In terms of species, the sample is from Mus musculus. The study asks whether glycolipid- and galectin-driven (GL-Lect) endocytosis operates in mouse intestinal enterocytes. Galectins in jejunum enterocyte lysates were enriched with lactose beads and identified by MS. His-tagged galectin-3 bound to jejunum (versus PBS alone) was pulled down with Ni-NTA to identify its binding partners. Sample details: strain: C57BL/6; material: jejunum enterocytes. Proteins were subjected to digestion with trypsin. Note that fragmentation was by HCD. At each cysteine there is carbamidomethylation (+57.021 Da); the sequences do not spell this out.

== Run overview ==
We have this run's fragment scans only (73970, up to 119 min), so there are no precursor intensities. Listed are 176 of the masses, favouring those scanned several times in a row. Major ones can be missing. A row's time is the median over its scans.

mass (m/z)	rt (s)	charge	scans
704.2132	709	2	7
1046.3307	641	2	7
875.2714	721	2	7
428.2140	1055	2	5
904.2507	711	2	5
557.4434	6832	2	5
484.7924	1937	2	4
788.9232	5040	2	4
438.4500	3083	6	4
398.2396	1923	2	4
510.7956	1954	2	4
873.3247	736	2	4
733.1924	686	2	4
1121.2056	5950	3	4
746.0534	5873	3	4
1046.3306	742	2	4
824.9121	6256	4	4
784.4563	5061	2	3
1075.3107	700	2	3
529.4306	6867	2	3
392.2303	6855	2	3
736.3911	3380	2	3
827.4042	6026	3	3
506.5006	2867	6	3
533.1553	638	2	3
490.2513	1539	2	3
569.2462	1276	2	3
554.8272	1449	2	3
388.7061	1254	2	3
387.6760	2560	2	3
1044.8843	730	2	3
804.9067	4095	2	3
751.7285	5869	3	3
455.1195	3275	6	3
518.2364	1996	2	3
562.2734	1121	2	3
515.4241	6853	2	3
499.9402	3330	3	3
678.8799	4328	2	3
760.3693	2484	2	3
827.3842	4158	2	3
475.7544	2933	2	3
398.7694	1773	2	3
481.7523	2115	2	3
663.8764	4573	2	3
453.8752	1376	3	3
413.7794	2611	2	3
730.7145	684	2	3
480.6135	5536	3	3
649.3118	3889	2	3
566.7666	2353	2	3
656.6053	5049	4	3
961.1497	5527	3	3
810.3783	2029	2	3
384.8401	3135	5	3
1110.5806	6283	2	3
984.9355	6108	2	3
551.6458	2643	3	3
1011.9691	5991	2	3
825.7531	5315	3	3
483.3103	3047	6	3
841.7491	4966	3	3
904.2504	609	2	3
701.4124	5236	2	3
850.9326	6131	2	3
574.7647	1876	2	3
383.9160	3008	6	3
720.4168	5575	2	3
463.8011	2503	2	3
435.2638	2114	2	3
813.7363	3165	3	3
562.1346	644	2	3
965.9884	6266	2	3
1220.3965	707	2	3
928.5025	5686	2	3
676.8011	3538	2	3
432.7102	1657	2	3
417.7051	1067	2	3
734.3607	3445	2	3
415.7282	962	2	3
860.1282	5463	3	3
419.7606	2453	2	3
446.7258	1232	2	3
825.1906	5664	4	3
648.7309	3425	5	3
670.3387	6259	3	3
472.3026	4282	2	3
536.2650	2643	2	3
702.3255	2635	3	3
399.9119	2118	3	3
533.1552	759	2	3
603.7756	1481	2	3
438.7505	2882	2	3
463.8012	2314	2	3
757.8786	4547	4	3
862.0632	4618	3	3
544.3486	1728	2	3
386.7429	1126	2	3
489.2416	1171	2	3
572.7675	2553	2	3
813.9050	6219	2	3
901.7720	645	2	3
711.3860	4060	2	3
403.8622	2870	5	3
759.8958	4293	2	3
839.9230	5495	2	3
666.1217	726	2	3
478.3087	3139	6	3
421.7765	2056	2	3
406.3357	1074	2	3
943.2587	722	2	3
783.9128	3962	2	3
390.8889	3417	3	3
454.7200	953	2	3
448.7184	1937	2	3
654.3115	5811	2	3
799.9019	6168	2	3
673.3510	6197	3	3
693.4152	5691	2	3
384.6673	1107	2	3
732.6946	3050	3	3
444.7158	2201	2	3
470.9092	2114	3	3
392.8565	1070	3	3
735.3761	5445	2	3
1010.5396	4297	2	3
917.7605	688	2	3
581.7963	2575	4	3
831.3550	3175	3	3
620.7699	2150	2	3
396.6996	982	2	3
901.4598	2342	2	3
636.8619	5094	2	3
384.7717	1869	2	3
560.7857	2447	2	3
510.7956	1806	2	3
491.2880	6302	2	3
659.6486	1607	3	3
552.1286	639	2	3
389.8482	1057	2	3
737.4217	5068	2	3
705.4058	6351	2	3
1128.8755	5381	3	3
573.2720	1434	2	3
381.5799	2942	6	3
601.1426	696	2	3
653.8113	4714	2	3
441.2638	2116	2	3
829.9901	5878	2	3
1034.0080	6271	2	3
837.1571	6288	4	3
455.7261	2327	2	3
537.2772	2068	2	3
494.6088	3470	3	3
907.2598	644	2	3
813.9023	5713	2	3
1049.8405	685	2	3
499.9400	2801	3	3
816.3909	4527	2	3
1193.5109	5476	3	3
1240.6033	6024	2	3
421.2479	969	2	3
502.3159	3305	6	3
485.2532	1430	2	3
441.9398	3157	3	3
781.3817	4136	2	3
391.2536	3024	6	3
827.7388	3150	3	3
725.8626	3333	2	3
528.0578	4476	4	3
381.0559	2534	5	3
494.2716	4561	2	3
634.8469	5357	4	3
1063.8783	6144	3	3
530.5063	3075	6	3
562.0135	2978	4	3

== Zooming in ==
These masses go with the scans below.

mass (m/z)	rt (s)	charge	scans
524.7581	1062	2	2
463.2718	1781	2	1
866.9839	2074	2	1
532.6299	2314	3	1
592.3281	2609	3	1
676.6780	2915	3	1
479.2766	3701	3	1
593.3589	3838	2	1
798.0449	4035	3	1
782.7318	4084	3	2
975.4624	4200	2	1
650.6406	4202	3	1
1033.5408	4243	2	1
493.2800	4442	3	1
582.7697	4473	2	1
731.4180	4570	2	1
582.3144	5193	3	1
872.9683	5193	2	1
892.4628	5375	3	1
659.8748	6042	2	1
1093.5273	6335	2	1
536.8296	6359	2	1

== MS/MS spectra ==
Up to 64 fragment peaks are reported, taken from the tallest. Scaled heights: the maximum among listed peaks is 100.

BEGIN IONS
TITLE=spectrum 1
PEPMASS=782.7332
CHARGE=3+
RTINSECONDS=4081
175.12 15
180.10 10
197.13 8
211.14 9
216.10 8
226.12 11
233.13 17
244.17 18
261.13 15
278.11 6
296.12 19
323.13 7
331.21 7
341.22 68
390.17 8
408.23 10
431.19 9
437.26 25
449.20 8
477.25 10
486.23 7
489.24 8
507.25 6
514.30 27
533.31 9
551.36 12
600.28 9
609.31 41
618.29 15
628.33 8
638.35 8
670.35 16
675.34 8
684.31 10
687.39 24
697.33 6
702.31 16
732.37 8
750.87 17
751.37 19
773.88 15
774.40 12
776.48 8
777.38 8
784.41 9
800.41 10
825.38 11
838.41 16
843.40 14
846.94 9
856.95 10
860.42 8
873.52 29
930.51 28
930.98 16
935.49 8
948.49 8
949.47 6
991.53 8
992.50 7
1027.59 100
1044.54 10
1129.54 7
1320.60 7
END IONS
Best match: ESPYPGAPTFGSQPGPPQPLPPK
Probability: 0.90
Ions assigned:
- y2, 244.17
- y3, 341.22
- y5, 551.36
- y8, 873.52
- y8 2+, 437.26
- y10, 1027.59
- y10 2+, 514.30
- y19 2+, 935.49
- b7, 702.31
- b3-H2O, 296.12
- internal-PGA, 226.12
- internal-PGPPQ, 477.25
- internal-PYPGA, 486.23
- internal-PPQPL, 533.31
- internal-PTFGSQ, 618.29

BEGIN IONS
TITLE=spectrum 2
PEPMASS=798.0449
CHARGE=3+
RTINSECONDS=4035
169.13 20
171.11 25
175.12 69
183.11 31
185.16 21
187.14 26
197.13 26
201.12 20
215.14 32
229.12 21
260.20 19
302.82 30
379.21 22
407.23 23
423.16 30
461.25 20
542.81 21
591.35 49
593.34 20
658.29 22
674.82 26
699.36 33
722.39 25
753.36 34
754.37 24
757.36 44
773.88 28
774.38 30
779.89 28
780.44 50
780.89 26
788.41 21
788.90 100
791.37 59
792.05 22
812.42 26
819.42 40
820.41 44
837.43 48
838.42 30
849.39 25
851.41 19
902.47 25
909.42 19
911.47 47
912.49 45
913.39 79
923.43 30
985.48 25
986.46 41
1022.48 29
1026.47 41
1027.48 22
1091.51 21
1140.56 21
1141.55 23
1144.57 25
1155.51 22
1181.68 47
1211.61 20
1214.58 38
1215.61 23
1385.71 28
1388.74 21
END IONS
Best match: QHLVLMDPSSQELCCSVM[Oxidation]LK with an M+1 precursor
Probability: 0.99
Ions assigned:
- y2, 260.20
- y3, 407.23
- y5, 593.34
- y6, 753.36
- y7, 913.39
- y8, 1026.47
- y9, 1155.51
- b3, 379.21
- b7, 837.43
- y7-CH4SO, 849.39
- b4-NH3, 461.25
- b7-H2O, 819.42
- b7-NH3, 820.41
- b10-NH3, 1091.51

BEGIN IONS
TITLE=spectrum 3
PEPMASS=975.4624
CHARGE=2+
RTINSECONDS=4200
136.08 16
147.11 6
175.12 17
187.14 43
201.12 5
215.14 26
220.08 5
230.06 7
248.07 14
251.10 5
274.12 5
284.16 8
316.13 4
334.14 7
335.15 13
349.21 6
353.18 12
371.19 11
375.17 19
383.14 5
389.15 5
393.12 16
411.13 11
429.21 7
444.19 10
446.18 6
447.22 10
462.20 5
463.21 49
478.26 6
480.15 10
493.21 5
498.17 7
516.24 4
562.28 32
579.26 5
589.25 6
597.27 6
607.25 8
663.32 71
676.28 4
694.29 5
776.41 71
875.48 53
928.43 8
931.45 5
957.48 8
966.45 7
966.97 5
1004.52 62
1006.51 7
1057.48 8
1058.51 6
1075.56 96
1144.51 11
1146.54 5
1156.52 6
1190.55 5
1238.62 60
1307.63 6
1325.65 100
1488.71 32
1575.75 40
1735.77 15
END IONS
Best match: TLCSYSYAEVLTVQCR
Probability: 0.99
Ions assigned:
- y1, 175.12
- y2, 335.15
- y3, 463.21
- y4, 562.28
- y5, 663.32
- y6, 776.41
- y7, 875.48
- y8, 1004.52
- y9, 1075.56
- y10, 1238.62
- y11, 1325.65
- y12, 1488.71
- y13, 1575.75
- y14, 1735.77
- b2, 215.14
- b3, 375.17
- b4, 462.20
- y3-NH3, 446.18
- y11-H2O, 1307.63
- b4-H2O, 444.19
- b5-H2O, 607.25
- b6-H2O, 694.29
- a2, 187.14
- precursor-H2O 2+, 966.45
- internal-TV, 201.12
- internal-CS-CO, 220.08
- internal-CS-H2O, 230.06
- internal-CS, 248.07
- internal-SY, 251.10
- internal-LC, 274.12
- internal-CSY-H2O, 393.12
- internal-CSY, 411.13
- internal-CSYS, 498.17
- imm Y, 136.08

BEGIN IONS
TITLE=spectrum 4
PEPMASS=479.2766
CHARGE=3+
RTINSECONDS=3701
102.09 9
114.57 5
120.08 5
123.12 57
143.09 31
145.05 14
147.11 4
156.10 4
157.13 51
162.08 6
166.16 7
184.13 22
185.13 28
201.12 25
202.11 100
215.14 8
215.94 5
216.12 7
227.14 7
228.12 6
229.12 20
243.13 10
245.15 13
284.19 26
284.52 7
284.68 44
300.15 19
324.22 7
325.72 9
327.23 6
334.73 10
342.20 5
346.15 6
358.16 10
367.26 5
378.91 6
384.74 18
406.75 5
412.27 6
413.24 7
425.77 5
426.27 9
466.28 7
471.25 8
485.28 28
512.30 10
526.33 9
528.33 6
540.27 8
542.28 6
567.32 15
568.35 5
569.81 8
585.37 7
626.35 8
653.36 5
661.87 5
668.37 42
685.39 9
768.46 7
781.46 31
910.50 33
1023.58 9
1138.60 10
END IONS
Best match: LALDIEITTYRK
Probability: 0.99
Ions assigned:
- y1, 147.11
- y3, 466.28
- y4, 567.32
- y5, 668.37
- y6, 781.46
- y7, 910.50
- y8, 1023.58
- y8 2+, 512.30
- y9, 1138.60
- y9 2+, 569.81
- y10 2+, 626.35
- y11 2+, 661.87
- b2, 185.13
- b4, 413.24
- b5, 526.33
- y11-NH3 2+, 653.36
- a2, 157.13
- internal-ALD, 300.15
- internal-LDI, 342.20
- internal-DIE, 358.16
- internal-LDIE, 471.25

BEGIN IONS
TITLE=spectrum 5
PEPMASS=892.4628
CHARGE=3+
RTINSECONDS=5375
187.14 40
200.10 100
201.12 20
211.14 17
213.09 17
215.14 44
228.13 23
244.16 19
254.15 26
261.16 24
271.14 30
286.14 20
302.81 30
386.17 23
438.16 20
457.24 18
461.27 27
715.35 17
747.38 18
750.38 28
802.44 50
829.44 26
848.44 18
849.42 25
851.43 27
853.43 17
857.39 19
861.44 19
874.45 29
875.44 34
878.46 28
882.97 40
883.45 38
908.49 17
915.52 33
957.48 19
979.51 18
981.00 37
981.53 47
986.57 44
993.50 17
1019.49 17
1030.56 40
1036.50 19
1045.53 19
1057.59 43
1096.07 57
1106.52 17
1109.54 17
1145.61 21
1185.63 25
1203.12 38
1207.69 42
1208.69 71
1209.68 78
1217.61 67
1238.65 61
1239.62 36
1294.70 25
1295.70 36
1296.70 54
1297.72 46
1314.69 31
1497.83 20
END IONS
Best match: AQADVMVFLEEKEQAALNQVNSIK
Probability: 0.99
Ions assigned:
- y4, 461.27
- y7, 802.44
- y8, 915.52
- y9, 986.57
- y10, 1057.59
- y12, 1314.69
- y17 2+, 981.00
- y18 2+, 1030.56
- y19 2+, 1096.07
- y20 2+, 1145.61
- y21 2+, 1203.12
- y22 2+, 1238.65
- b2, 200.10
- b3, 271.14
- b4, 386.17
- b7, 715.35
- y12-H2O, 1296.70
- b9-H2O, 957.48
- internal-ADV, 286.14
- internal-KEQA, 457.24

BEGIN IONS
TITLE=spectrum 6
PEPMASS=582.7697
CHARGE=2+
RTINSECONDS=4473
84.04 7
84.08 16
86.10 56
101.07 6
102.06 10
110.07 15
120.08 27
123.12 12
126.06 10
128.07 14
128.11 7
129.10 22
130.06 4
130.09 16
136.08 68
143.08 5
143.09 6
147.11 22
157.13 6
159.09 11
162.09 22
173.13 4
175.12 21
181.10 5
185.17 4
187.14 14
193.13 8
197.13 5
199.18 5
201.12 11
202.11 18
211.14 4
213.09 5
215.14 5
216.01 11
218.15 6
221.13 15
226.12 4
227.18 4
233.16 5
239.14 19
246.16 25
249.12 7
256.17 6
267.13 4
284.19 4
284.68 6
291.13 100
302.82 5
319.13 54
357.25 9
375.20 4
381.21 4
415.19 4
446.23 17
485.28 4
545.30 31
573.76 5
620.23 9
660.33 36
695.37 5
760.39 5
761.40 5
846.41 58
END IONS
Best match: [Delta:H(2)C(2)]-YEWDVAEAR
Probability: 0.85
Ions assigned:
- y1, 175.12
- y2, 246.16
- y3, 375.20
- y4, 446.23
- y5, 545.30
- y6, 660.33
- y7, 846.41
- b2, 319.13
- b4, 620.23
- y7-NH3 2+, 415.19
- a1, 162.09
- a2, 291.13
- precursor-H2O 2+, 573.76
- imm E-H2O, 84.04
- imm E, 102.06
- imm Y, 136.08
- imm W, 159.09

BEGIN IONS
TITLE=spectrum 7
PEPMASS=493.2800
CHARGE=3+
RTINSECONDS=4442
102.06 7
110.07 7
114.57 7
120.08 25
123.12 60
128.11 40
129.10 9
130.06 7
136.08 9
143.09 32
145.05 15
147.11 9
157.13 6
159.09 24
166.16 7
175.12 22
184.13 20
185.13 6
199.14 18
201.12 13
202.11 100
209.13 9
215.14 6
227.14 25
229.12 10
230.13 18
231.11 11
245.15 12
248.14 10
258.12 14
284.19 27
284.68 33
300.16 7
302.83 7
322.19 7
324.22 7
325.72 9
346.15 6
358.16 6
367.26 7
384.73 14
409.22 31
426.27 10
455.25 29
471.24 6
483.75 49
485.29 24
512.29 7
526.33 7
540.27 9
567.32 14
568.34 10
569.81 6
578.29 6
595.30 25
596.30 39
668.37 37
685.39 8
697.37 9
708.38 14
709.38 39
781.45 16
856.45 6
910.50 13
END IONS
Relative to scan 4, the neutral mass is about 42.01 Da heavier. The peaks in common include that scan's y1, y4, y5, y6, y7, y8 2+ and y9 2+. Moved by the same mass: that scan's b2 to 227.14, b4 to 455.25, b5 to 568.34.
Best match: [Acetyl]-LALDIEITTYRK
Probability: 0.85
Ions assigned:
- y1, 147.11
- y4, 567.32
- y5, 668.37
- y6, 781.45
- y7, 910.50
- y8 2+, 512.29
- y9 2+, 569.81
- b2, 227.14
- b4, 455.25
- b5, 568.34
- b6, 697.37
- y1-H2O, 129.10
- b2-H2O, 209.13
- a1, 128.11
- a2, 199.14
- internal-DIE, 358.16
- internal-LDIE, 471.24
- imm E, 102.06
- imm Y, 136.08

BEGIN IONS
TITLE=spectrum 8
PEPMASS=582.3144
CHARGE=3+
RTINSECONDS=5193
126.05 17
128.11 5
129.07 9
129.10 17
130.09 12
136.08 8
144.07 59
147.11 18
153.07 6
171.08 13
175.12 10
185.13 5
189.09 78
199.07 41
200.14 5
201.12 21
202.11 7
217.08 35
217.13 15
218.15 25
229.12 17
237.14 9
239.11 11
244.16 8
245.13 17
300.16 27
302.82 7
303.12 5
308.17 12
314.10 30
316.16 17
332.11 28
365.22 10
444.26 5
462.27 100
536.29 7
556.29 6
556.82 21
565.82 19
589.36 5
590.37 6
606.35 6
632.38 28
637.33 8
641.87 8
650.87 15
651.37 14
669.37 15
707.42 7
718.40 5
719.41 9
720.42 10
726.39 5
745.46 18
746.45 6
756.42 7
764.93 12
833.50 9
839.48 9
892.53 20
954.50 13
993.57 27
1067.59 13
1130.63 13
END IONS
Best match: DTDIAVHTFLGIPFAK
Probability: 0.99
Ions assigned:
- y1, 147.11
- y2, 218.15
- y3, 365.22
- y4, 462.27
- y6, 632.38
- y7, 745.46
- y8, 892.53
- y9, 993.57
- y10, 1130.63
- y10 2+, 565.82
- y12 2+, 650.87
- y13 2+, 707.42
- y14 2+, 764.93
- b2, 217.08
- b3, 332.11
- y1-H2O, 129.10
- y1-NH3, 130.09
- y2-H2O, 200.14
- y2-NH3, 201.12
- y4-H2O, 444.26
- y10-H2O 2+, 556.82
- y11-H2O 2+, 606.35
- y12-H2O 2+, 641.87
- b2-H2O, 199.07
- b3-H2O, 314.10
- a2, 189.09
- internal-IA, 185.13
- internal-PF-CO, 217.13
- internal-DI, 229.12
- internal-VH, 237.14
- internal-HT, 239.11
- internal-PF, 245.13
- internal-DIA, 300.16
- internal-AVH, 308.17
- internal-PFA, 316.16

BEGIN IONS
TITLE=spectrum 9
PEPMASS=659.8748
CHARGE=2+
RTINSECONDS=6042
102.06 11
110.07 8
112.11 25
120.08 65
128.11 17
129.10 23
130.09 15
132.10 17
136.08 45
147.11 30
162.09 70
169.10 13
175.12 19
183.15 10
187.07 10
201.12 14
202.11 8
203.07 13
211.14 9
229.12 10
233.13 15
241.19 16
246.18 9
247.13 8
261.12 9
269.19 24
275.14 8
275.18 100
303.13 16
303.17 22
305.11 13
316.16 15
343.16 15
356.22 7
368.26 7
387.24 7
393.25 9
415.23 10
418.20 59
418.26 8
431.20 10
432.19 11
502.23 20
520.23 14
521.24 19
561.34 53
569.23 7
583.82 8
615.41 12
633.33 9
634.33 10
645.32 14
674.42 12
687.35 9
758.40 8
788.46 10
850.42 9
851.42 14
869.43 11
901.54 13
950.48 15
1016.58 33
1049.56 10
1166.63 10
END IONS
Best match: [Delta:H(2)C(2)]-IYDLNIPAFVK
Probability: 0.90
Ions assigned:
- y1, 147.11
- y2, 246.18
- y3, 393.25
- y5, 561.34
- y6, 674.42
- y7, 788.46
- y8, 901.54
- y9, 1016.58
- b2, 303.17
- b3, 418.20
- b5, 645.32
- b6, 758.40
- y1-H2O, 129.10
- y1-NH3, 130.09
- a1, 112.11
- a2, 275.18
- internal-PA, 169.10
- internal-IP-CO, 183.15
- internal-DL-CO, 201.12
- internal-IP, 211.14
- internal-DL, 229.12
- internal-PAF, 316.16
- internal-DLN, 343.16
- internal-PAFV, 415.23
- imm F, 120.08
- imm Y, 136.08

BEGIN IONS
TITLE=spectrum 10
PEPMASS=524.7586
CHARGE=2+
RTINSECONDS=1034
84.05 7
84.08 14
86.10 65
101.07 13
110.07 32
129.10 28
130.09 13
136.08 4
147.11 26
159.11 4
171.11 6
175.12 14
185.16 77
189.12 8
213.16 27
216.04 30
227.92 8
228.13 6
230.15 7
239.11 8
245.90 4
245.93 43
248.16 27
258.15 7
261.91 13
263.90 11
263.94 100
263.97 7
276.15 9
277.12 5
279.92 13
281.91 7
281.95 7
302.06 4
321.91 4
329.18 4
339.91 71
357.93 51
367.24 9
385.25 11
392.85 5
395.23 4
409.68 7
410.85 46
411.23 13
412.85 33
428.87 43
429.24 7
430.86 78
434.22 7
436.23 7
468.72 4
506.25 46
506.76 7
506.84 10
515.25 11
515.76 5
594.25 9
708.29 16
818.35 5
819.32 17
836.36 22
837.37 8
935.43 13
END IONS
Best match: IVQNCGTEK
Probability: 0.99
Ions assigned:
- y1, 147.11
- y2, 276.15
- y4, 434.22
- y5, 594.25
- y6, 708.29
- y7, 836.36
- y8, 935.43
- b2, 213.16
- y1-H2O, 129.10
- y1-NH3, 130.09
- y2-H2O, 258.15
- y7-H2O, 818.35
- y7-H2O 2+, 409.68
- a2, 185.16
- imm E-H2O, 84.05
- imm K-NH3, 84.08
- imm L/I, 86.10
- imm Q, 101.07

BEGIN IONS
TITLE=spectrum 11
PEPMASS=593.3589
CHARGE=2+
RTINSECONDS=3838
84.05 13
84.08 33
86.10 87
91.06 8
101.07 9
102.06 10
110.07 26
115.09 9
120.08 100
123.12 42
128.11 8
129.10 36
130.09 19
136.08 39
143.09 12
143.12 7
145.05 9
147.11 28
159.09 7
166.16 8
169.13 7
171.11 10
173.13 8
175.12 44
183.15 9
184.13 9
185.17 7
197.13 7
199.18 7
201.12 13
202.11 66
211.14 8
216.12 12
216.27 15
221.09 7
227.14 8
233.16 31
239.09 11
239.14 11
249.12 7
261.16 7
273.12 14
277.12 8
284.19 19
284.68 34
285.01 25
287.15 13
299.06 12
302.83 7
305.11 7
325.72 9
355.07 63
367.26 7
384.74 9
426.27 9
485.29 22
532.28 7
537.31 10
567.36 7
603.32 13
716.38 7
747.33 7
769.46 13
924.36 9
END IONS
Best match: FRLPLEAALR
Probability: 0.60
Ions assigned:
- y1, 175.12
- y7, 769.46
- b2-NH3, 287.15
- imm E-H2O, 84.05
- imm L/I, 86.10
- imm E, 102.06
- imm F, 120.08

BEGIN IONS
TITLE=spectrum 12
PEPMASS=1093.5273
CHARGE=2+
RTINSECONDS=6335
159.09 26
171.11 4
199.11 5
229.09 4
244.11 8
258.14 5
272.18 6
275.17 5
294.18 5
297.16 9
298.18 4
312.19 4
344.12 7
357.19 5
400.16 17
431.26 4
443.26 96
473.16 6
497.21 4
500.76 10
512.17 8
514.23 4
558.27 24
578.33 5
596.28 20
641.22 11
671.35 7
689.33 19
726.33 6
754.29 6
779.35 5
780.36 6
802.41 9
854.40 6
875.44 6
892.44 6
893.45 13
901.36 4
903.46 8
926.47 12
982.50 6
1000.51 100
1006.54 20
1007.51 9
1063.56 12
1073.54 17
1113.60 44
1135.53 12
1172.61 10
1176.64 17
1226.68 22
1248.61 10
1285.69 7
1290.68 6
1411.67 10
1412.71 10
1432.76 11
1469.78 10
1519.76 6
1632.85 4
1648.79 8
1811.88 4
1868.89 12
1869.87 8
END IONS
Best match: DFHPVPSIIGINNDEYGWI
Probability: 0.99
Ions assigned:
- b3, 400.16
- b4, 497.21
- b5, 596.28
- b7, 780.36
- b8, 893.45
- b9, 1006.54
- b10, 1063.56
- b11, 1176.64
- b12, 1290.68
- b14, 1519.76
- b15, 1648.79
- b16, 1811.88
- b17, 1868.89
- y3-H2O, 357.19
- b8-H2O, 875.44
- internal-PVP, 294.18
- internal-PSI, 298.18
- internal-NND, 344.12
- internal-NNDE, 473.16
- imm W, 159.09

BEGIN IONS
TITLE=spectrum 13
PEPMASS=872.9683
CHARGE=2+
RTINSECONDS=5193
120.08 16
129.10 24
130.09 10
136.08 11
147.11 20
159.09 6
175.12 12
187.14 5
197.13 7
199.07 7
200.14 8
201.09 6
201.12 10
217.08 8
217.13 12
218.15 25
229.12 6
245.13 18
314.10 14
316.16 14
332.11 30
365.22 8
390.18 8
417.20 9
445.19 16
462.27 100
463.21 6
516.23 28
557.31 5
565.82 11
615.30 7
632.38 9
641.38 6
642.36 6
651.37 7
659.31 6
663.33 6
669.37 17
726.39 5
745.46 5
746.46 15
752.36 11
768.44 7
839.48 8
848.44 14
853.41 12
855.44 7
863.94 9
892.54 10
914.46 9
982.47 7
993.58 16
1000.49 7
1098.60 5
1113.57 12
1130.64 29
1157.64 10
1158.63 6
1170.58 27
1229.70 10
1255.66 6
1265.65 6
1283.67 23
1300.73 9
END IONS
Same neutral mass as scan 8, at another charge and at about the same time. Recurring here: that scan's y3, y4, y6, y7, y8, y9, y10 and y10 2+.
Best match: DTDIAVHTFLGIPFAK
Probability: 0.99
Ions assigned:
- y1, 147.11
- y2, 218.15
- y3, 365.22
- y4, 462.27
- y6, 632.38
- y7, 745.46
- y8, 892.54
- y9, 993.58
- y10, 1130.64
- y10 2+, 565.82
- y11, 1229.70
- y12, 1300.73
- b2, 217.08
- b3, 332.11
- b4, 445.19
- b5, 516.23
- b6, 615.30
- b7, 752.36
- b8, 853.41
- b9, 1000.49
- b10, 1113.57
- b11, 1170.58
- b12, 1283.67
- y1-H2O, 129.10
- y1-NH3, 130.09
- y2-H2O, 200.14
- y2-NH3, 201.12
- y10-NH3 2+, 557.31
- y12-NH3 2+, 642.36
- b2-H2O, 199.07
- b3-H2O, 314.10
- b9-H2O, 982.47
- b12-H2O, 1265.65
- a4, 417.20
- internal-PF-CO, 217.13
- internal-DI, 229.12
- internal-PF, 245.13
- internal-PFA, 316.16
- imm F, 120.08

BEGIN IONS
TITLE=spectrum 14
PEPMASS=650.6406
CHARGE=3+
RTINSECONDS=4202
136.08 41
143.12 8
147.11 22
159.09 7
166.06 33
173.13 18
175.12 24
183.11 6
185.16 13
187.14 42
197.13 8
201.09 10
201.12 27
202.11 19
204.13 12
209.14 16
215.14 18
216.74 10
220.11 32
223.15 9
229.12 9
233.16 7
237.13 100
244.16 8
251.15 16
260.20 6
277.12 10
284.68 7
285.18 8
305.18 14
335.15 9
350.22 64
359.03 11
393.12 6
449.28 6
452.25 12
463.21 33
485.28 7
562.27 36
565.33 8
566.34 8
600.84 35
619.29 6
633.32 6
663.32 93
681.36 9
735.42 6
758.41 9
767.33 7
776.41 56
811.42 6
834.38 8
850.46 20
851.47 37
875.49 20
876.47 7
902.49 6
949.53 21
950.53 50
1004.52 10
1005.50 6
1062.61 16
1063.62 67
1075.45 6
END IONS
The same neutral mass as scan 3, in a different charge state and at about the same time. Shared peaks include that scan's b2, y1, y2, y3, y4, y5, y6 and y8.
Best match: TLCSYSYAEVLTVQCR
Probability: 0.99
Ions assigned:
- y1, 175.12
- y2, 335.15
- y3, 463.21
- y4, 562.27
- y5, 663.32
- y6, 776.41
- y8, 1004.52
- b2, 215.14
- b2-H2O, 197.13
- a2, 187.14
- imm Y, 136.08
Probable co-eluting peptide: VHLVGIDIFTGK [z=2] - y1 147.11, y2 204.13, b2 237.13, y3 305.18, b3 350.22, b4 449.28, y4 452.25, y5 565.33, y8 850.46, y9 949.53, y10 1062.61

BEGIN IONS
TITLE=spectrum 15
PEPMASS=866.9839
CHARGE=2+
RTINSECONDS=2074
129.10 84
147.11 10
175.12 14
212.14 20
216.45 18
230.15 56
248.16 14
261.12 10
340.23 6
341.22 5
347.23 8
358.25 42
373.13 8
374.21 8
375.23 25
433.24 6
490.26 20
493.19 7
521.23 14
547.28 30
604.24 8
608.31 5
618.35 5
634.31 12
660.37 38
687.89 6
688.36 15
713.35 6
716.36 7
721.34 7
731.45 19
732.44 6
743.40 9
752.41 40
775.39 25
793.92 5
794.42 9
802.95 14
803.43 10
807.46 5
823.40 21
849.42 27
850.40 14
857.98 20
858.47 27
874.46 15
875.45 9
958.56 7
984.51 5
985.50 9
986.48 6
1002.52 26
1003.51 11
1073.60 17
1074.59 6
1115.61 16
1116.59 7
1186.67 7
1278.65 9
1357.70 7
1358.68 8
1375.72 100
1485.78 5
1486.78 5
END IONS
Best match: KTKPYIQVDIGGGQTK
Probability: 0.99
Ions assigned:
- y1, 147.11
- y2, 248.16
- y4, 433.24
- y5, 490.26
- y6, 547.28
- y7, 660.37
- y8, 775.39
- y9, 874.46
- y10, 1002.52
- y11, 1115.61
- y12, 1278.65
- y13, 1375.72
- y13 2+, 688.36
- y14 2+, 752.41
- y15 2+, 802.95
- b2, 230.15
- b3, 358.25
- b5, 618.35
- b6, 731.45
- b8, 958.56
- b9, 1073.60
- b10, 1186.67
- b14 2+, 743.40
- b15 2+, 793.92
- y1-H2O, 129.10
- y10-H2O, 984.51
- y10-NH3, 985.50
- y13-H2O, 1357.70
- y13-NH3, 1358.68
- y14-NH3, 1486.78
- y15-NH3 2+, 794.42
- b2-H2O, 212.14
- b3-H2O, 340.23
- b3-NH3, 341.22
- precursor-H2O 2+, 857.98
- precursor-NH3 2+, 858.47
- internal-PY, 261.12
- internal-PYI, 374.21
- internal-PYIQVD, 716.36

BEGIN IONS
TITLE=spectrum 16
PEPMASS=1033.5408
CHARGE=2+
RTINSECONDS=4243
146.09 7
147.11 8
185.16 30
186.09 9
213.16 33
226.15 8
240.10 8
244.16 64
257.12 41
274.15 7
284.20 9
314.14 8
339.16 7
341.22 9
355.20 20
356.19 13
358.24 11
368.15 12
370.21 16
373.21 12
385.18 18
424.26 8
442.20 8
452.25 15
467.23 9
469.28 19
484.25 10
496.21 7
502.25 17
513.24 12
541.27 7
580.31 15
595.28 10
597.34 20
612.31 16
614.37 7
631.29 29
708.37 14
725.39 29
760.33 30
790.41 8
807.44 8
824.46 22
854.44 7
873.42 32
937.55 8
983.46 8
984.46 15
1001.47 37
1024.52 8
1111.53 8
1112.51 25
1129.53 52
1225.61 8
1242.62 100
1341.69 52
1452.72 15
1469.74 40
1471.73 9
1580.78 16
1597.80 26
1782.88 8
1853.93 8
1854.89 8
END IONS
Best match: LVAGQQQVLQQLEEEEPK
Probability: 0.99
Ions assigned:
- y1, 147.11
- y2, 244.16
- y3, 373.21
- y4, 502.25
- y5, 631.29
- y6, 760.33
- y7, 873.42
- y8, 1001.47
- y9, 1129.53
- y10, 1242.62
- y11, 1341.69
- y12, 1469.74
- y13, 1597.80
- y15, 1782.88
- y16, 1853.93
- b2, 213.16
- b3, 284.20
- b4, 341.22
- b5, 469.28
- b6, 597.34
- b7, 725.39
- b8, 824.46
- b9, 937.55
- y2-H2O, 226.15
- y3-H2O, 355.20
- y8-H2O, 983.46
- y8-NH3, 984.46
- y9-H2O, 1111.53
- y9-NH3, 1112.51
- y12-NH3, 1452.72
- y13-NH3, 1580.78
- y13-H2O 2+, 790.41
- y14-H2O 2+, 854.44
- b5-NH3, 452.25
- b6-NH3, 580.31
- b7-NH3, 708.37
- b8-NH3, 807.44
- a2, 185.16
- internal-GQ, 186.09
- internal-QQ, 257.12
- internal-GQQ, 314.14
- internal-QQV, 356.19
- internal-LQQ, 370.21
- internal-QQQ, 385.18
- internal-GQQQ, 442.20
- internal-QQQV, 484.25

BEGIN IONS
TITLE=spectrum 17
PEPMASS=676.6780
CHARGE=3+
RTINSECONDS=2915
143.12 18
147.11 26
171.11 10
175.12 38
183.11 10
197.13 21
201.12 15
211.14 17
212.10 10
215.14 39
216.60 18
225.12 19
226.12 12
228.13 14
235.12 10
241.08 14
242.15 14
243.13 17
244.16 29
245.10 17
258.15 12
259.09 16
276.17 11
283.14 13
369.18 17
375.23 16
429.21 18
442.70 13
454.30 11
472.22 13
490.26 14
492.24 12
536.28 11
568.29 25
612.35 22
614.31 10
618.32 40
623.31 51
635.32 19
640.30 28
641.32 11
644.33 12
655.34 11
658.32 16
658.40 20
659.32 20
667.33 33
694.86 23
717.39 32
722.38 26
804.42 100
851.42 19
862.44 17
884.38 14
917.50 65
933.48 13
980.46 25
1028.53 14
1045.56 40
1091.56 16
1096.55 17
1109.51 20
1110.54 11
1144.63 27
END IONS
Best match: GNKEPNPM[Oxidation]VQLSVQDVTR
Probability: 0.99
Ions assigned:
- y1, 175.12
- y2, 276.17
- y3, 375.23
- y4, 490.26
- y5, 618.32
- y6, 717.39
- y7, 804.42
- y8, 917.50
- y9, 1045.56
- y10, 1144.63
- y12 2+, 694.86
- b4, 429.21
- b6, 640.30
- b7 2+, 369.18
- b8, 884.38
- b8 2+, 442.70
- b9 2+, 492.24
- y9-NH3, 1028.53
- b3-NH3, 283.14
- precursor-CH4SO 3+, 655.34
- internal-PM[Oxidation]VQ, 472.22

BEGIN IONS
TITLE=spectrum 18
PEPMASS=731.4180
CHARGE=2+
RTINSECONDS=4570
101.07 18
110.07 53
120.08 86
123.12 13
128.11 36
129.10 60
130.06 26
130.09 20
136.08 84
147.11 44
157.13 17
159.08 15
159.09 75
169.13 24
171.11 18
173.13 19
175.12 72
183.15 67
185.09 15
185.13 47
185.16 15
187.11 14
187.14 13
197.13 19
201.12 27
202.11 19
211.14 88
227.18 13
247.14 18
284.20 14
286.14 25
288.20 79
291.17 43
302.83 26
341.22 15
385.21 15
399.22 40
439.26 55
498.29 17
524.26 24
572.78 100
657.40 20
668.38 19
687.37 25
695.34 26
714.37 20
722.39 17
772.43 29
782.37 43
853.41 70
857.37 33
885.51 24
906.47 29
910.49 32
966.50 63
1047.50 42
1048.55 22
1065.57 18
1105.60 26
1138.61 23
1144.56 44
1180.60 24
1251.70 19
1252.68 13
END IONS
Against scan 4, this peptide measures about 26.01 Da heavier. Recurring here: scan 4's y1, y5, y7 and y9. Moved by the same mass: scan 4's b2 to 211.14, b4 to 439.26.
Best match: [Delta:H(2)C(2)]-LALDIEITTYRK
Probability: 0.85
Ions assigned:
- y1, 147.11
- y5, 668.38
- y7, 910.49
- y9, 1138.61
- y10, 1251.70
- b2, 211.14
- b4, 439.26
- y1-H2O, 129.10
- y1-NH3, 130.09
- a2, 183.15
- imm Y, 136.08

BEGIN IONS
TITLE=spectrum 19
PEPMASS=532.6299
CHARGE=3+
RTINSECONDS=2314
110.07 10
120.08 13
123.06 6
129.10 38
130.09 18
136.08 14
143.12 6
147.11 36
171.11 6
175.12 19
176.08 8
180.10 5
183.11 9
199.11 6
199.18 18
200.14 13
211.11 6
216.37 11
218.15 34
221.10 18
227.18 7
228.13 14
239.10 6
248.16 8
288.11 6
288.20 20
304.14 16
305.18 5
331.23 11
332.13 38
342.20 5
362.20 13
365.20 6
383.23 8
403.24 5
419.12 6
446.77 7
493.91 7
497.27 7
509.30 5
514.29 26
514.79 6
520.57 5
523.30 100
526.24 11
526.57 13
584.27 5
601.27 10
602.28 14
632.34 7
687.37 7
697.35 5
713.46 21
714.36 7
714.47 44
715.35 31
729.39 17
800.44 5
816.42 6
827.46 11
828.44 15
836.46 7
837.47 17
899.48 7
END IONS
Best match: VQVKPEVSPTQDIR
Probability: 0.90
Ions assigned:
- y1, 175.12
- y2, 288.20
- y5, 632.34
- y6, 729.39
- y6 2+, 365.20
- y7, 816.42
- b2, 228.13
- b2-NH3, 211.11
- a2, 200.14

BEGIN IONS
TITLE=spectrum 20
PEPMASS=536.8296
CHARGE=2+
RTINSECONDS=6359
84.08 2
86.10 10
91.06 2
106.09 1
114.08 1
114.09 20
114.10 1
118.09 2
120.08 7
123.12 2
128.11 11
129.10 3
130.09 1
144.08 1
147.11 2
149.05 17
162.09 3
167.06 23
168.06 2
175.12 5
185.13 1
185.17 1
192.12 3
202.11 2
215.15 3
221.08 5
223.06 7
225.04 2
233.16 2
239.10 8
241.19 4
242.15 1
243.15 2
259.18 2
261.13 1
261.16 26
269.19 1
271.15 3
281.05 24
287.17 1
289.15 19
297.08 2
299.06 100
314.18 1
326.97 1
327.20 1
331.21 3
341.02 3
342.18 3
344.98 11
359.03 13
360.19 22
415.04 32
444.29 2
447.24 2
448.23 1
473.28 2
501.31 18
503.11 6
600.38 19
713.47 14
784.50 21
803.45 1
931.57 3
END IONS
Best match: [Acetyl]-VFALVGLGVR
Probability: 0.85
Ions assigned:
- y1, 175.12
- y3, 331.21
- y4, 444.29
- y5, 501.31
- y6, 600.38
- y7, 713.47
- y8, 784.50
- y9, 931.57
- b2, 289.15
- b3, 360.19
- b4, 473.28
- y3-NH3, 314.18
- b2-H2O, 271.15
- b3-H2O, 342.18
- a1, 114.09
- a2, 261.16
- internal-VGLG, 327.20
- imm L/I, 86.10
- imm F, 120.08

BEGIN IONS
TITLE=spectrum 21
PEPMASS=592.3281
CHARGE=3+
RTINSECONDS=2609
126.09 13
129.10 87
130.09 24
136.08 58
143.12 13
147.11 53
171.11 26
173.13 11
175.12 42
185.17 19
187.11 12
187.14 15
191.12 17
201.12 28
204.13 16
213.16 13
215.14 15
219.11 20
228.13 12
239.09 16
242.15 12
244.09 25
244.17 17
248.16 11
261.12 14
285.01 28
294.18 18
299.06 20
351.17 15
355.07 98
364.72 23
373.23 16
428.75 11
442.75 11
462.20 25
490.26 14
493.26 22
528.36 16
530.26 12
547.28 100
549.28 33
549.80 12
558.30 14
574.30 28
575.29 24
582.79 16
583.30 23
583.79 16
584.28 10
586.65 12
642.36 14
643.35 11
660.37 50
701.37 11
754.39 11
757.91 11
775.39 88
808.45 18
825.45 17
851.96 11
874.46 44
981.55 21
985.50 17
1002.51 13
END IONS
Relative to scan 15, the neutral mass is about 42.01 Da heavier. Shared peaks include scan 15's y1, y2, y5, y6, y8, y9 and y10. Shifted by that mass: scan 15's b5 to 660.37.
Best match: [Acetyl]-KTKPYIQVDIGGGQTK
Probability: 0.90
Ions assigned:
- y1, 147.11
- y2, 248.16
- y5, 490.26
- y6, 547.28
- y8, 775.39
- y9, 874.46
- y10, 1002.51
- b1, 171.11
- b5, 660.37
- b9 2+, 558.30
- y1-H2O, 129.10
- y1-NH3, 130.09
- y6-NH3, 530.26
- y10-NH3, 985.50
- b5-H2O, 642.36
- b5-NH3, 643.35
- b7-NH3 2+, 442.75
- b9-NH3 2+, 549.80
- a1, 143.12
- a2, 244.17
- precursor-NH3 3+, 586.65
- internal-IGG, 228.13
- imm Y, 136.08

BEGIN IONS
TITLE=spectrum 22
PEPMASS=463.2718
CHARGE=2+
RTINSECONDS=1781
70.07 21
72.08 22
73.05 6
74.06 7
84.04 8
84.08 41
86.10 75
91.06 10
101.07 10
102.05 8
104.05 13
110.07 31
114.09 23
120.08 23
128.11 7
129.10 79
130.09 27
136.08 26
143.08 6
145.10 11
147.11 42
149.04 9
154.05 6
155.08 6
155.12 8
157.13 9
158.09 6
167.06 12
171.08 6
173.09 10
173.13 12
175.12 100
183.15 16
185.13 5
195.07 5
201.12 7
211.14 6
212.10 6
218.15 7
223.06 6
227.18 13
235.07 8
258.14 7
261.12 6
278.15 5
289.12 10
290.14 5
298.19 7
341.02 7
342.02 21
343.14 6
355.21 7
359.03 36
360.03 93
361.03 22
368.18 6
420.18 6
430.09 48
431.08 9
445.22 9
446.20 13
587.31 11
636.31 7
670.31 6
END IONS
Best match: not identified

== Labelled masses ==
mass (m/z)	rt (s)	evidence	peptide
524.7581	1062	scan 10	IVQNCGTEK
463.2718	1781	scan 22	unlabelled
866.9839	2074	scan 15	KTKPYIQVDIGGGQTK
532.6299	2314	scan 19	VQVKPEVSPTQDIR
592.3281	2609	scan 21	[Acetyl]-KTKPYIQVDIGGGQTK
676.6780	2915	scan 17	GNKEPNPM[Oxidation]VQLSVQDVTR
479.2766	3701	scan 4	LALDIEITTYRK
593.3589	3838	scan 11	FRLPLEAALR (uncertain)
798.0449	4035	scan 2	QHLVLMDPSSQELCCSVM[Oxidation]LK with an M+1 precursor
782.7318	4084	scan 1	ESPYPGAPTFGSQPGPPQPLPPK
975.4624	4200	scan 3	TLCSYSYAEVLTVQCR
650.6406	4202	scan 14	TLCSYSYAEVLTVQCR
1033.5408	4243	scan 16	LVAGQQQVLQQLEEEEPK
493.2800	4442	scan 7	[Acetyl]-LALDIEITTYRK
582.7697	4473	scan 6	[Delta:H(2)C(2)]-YEWDVAEAR
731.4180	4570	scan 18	[Delta:H(2)C(2)]-LALDIEITTYRK
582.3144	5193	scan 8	DTDIAVHTFLGIPFAK
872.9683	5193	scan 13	DTDIAVHTFLGIPFAK
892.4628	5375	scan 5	AQADVMVFLEEKEQAALNQVNSIK
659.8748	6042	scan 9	[Delta:H(2)C(2)]-IYDLNIPAFVK
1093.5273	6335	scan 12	DFHPVPSIIGINNDEYGWI
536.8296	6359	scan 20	[Acetyl]-VFALVGLGVR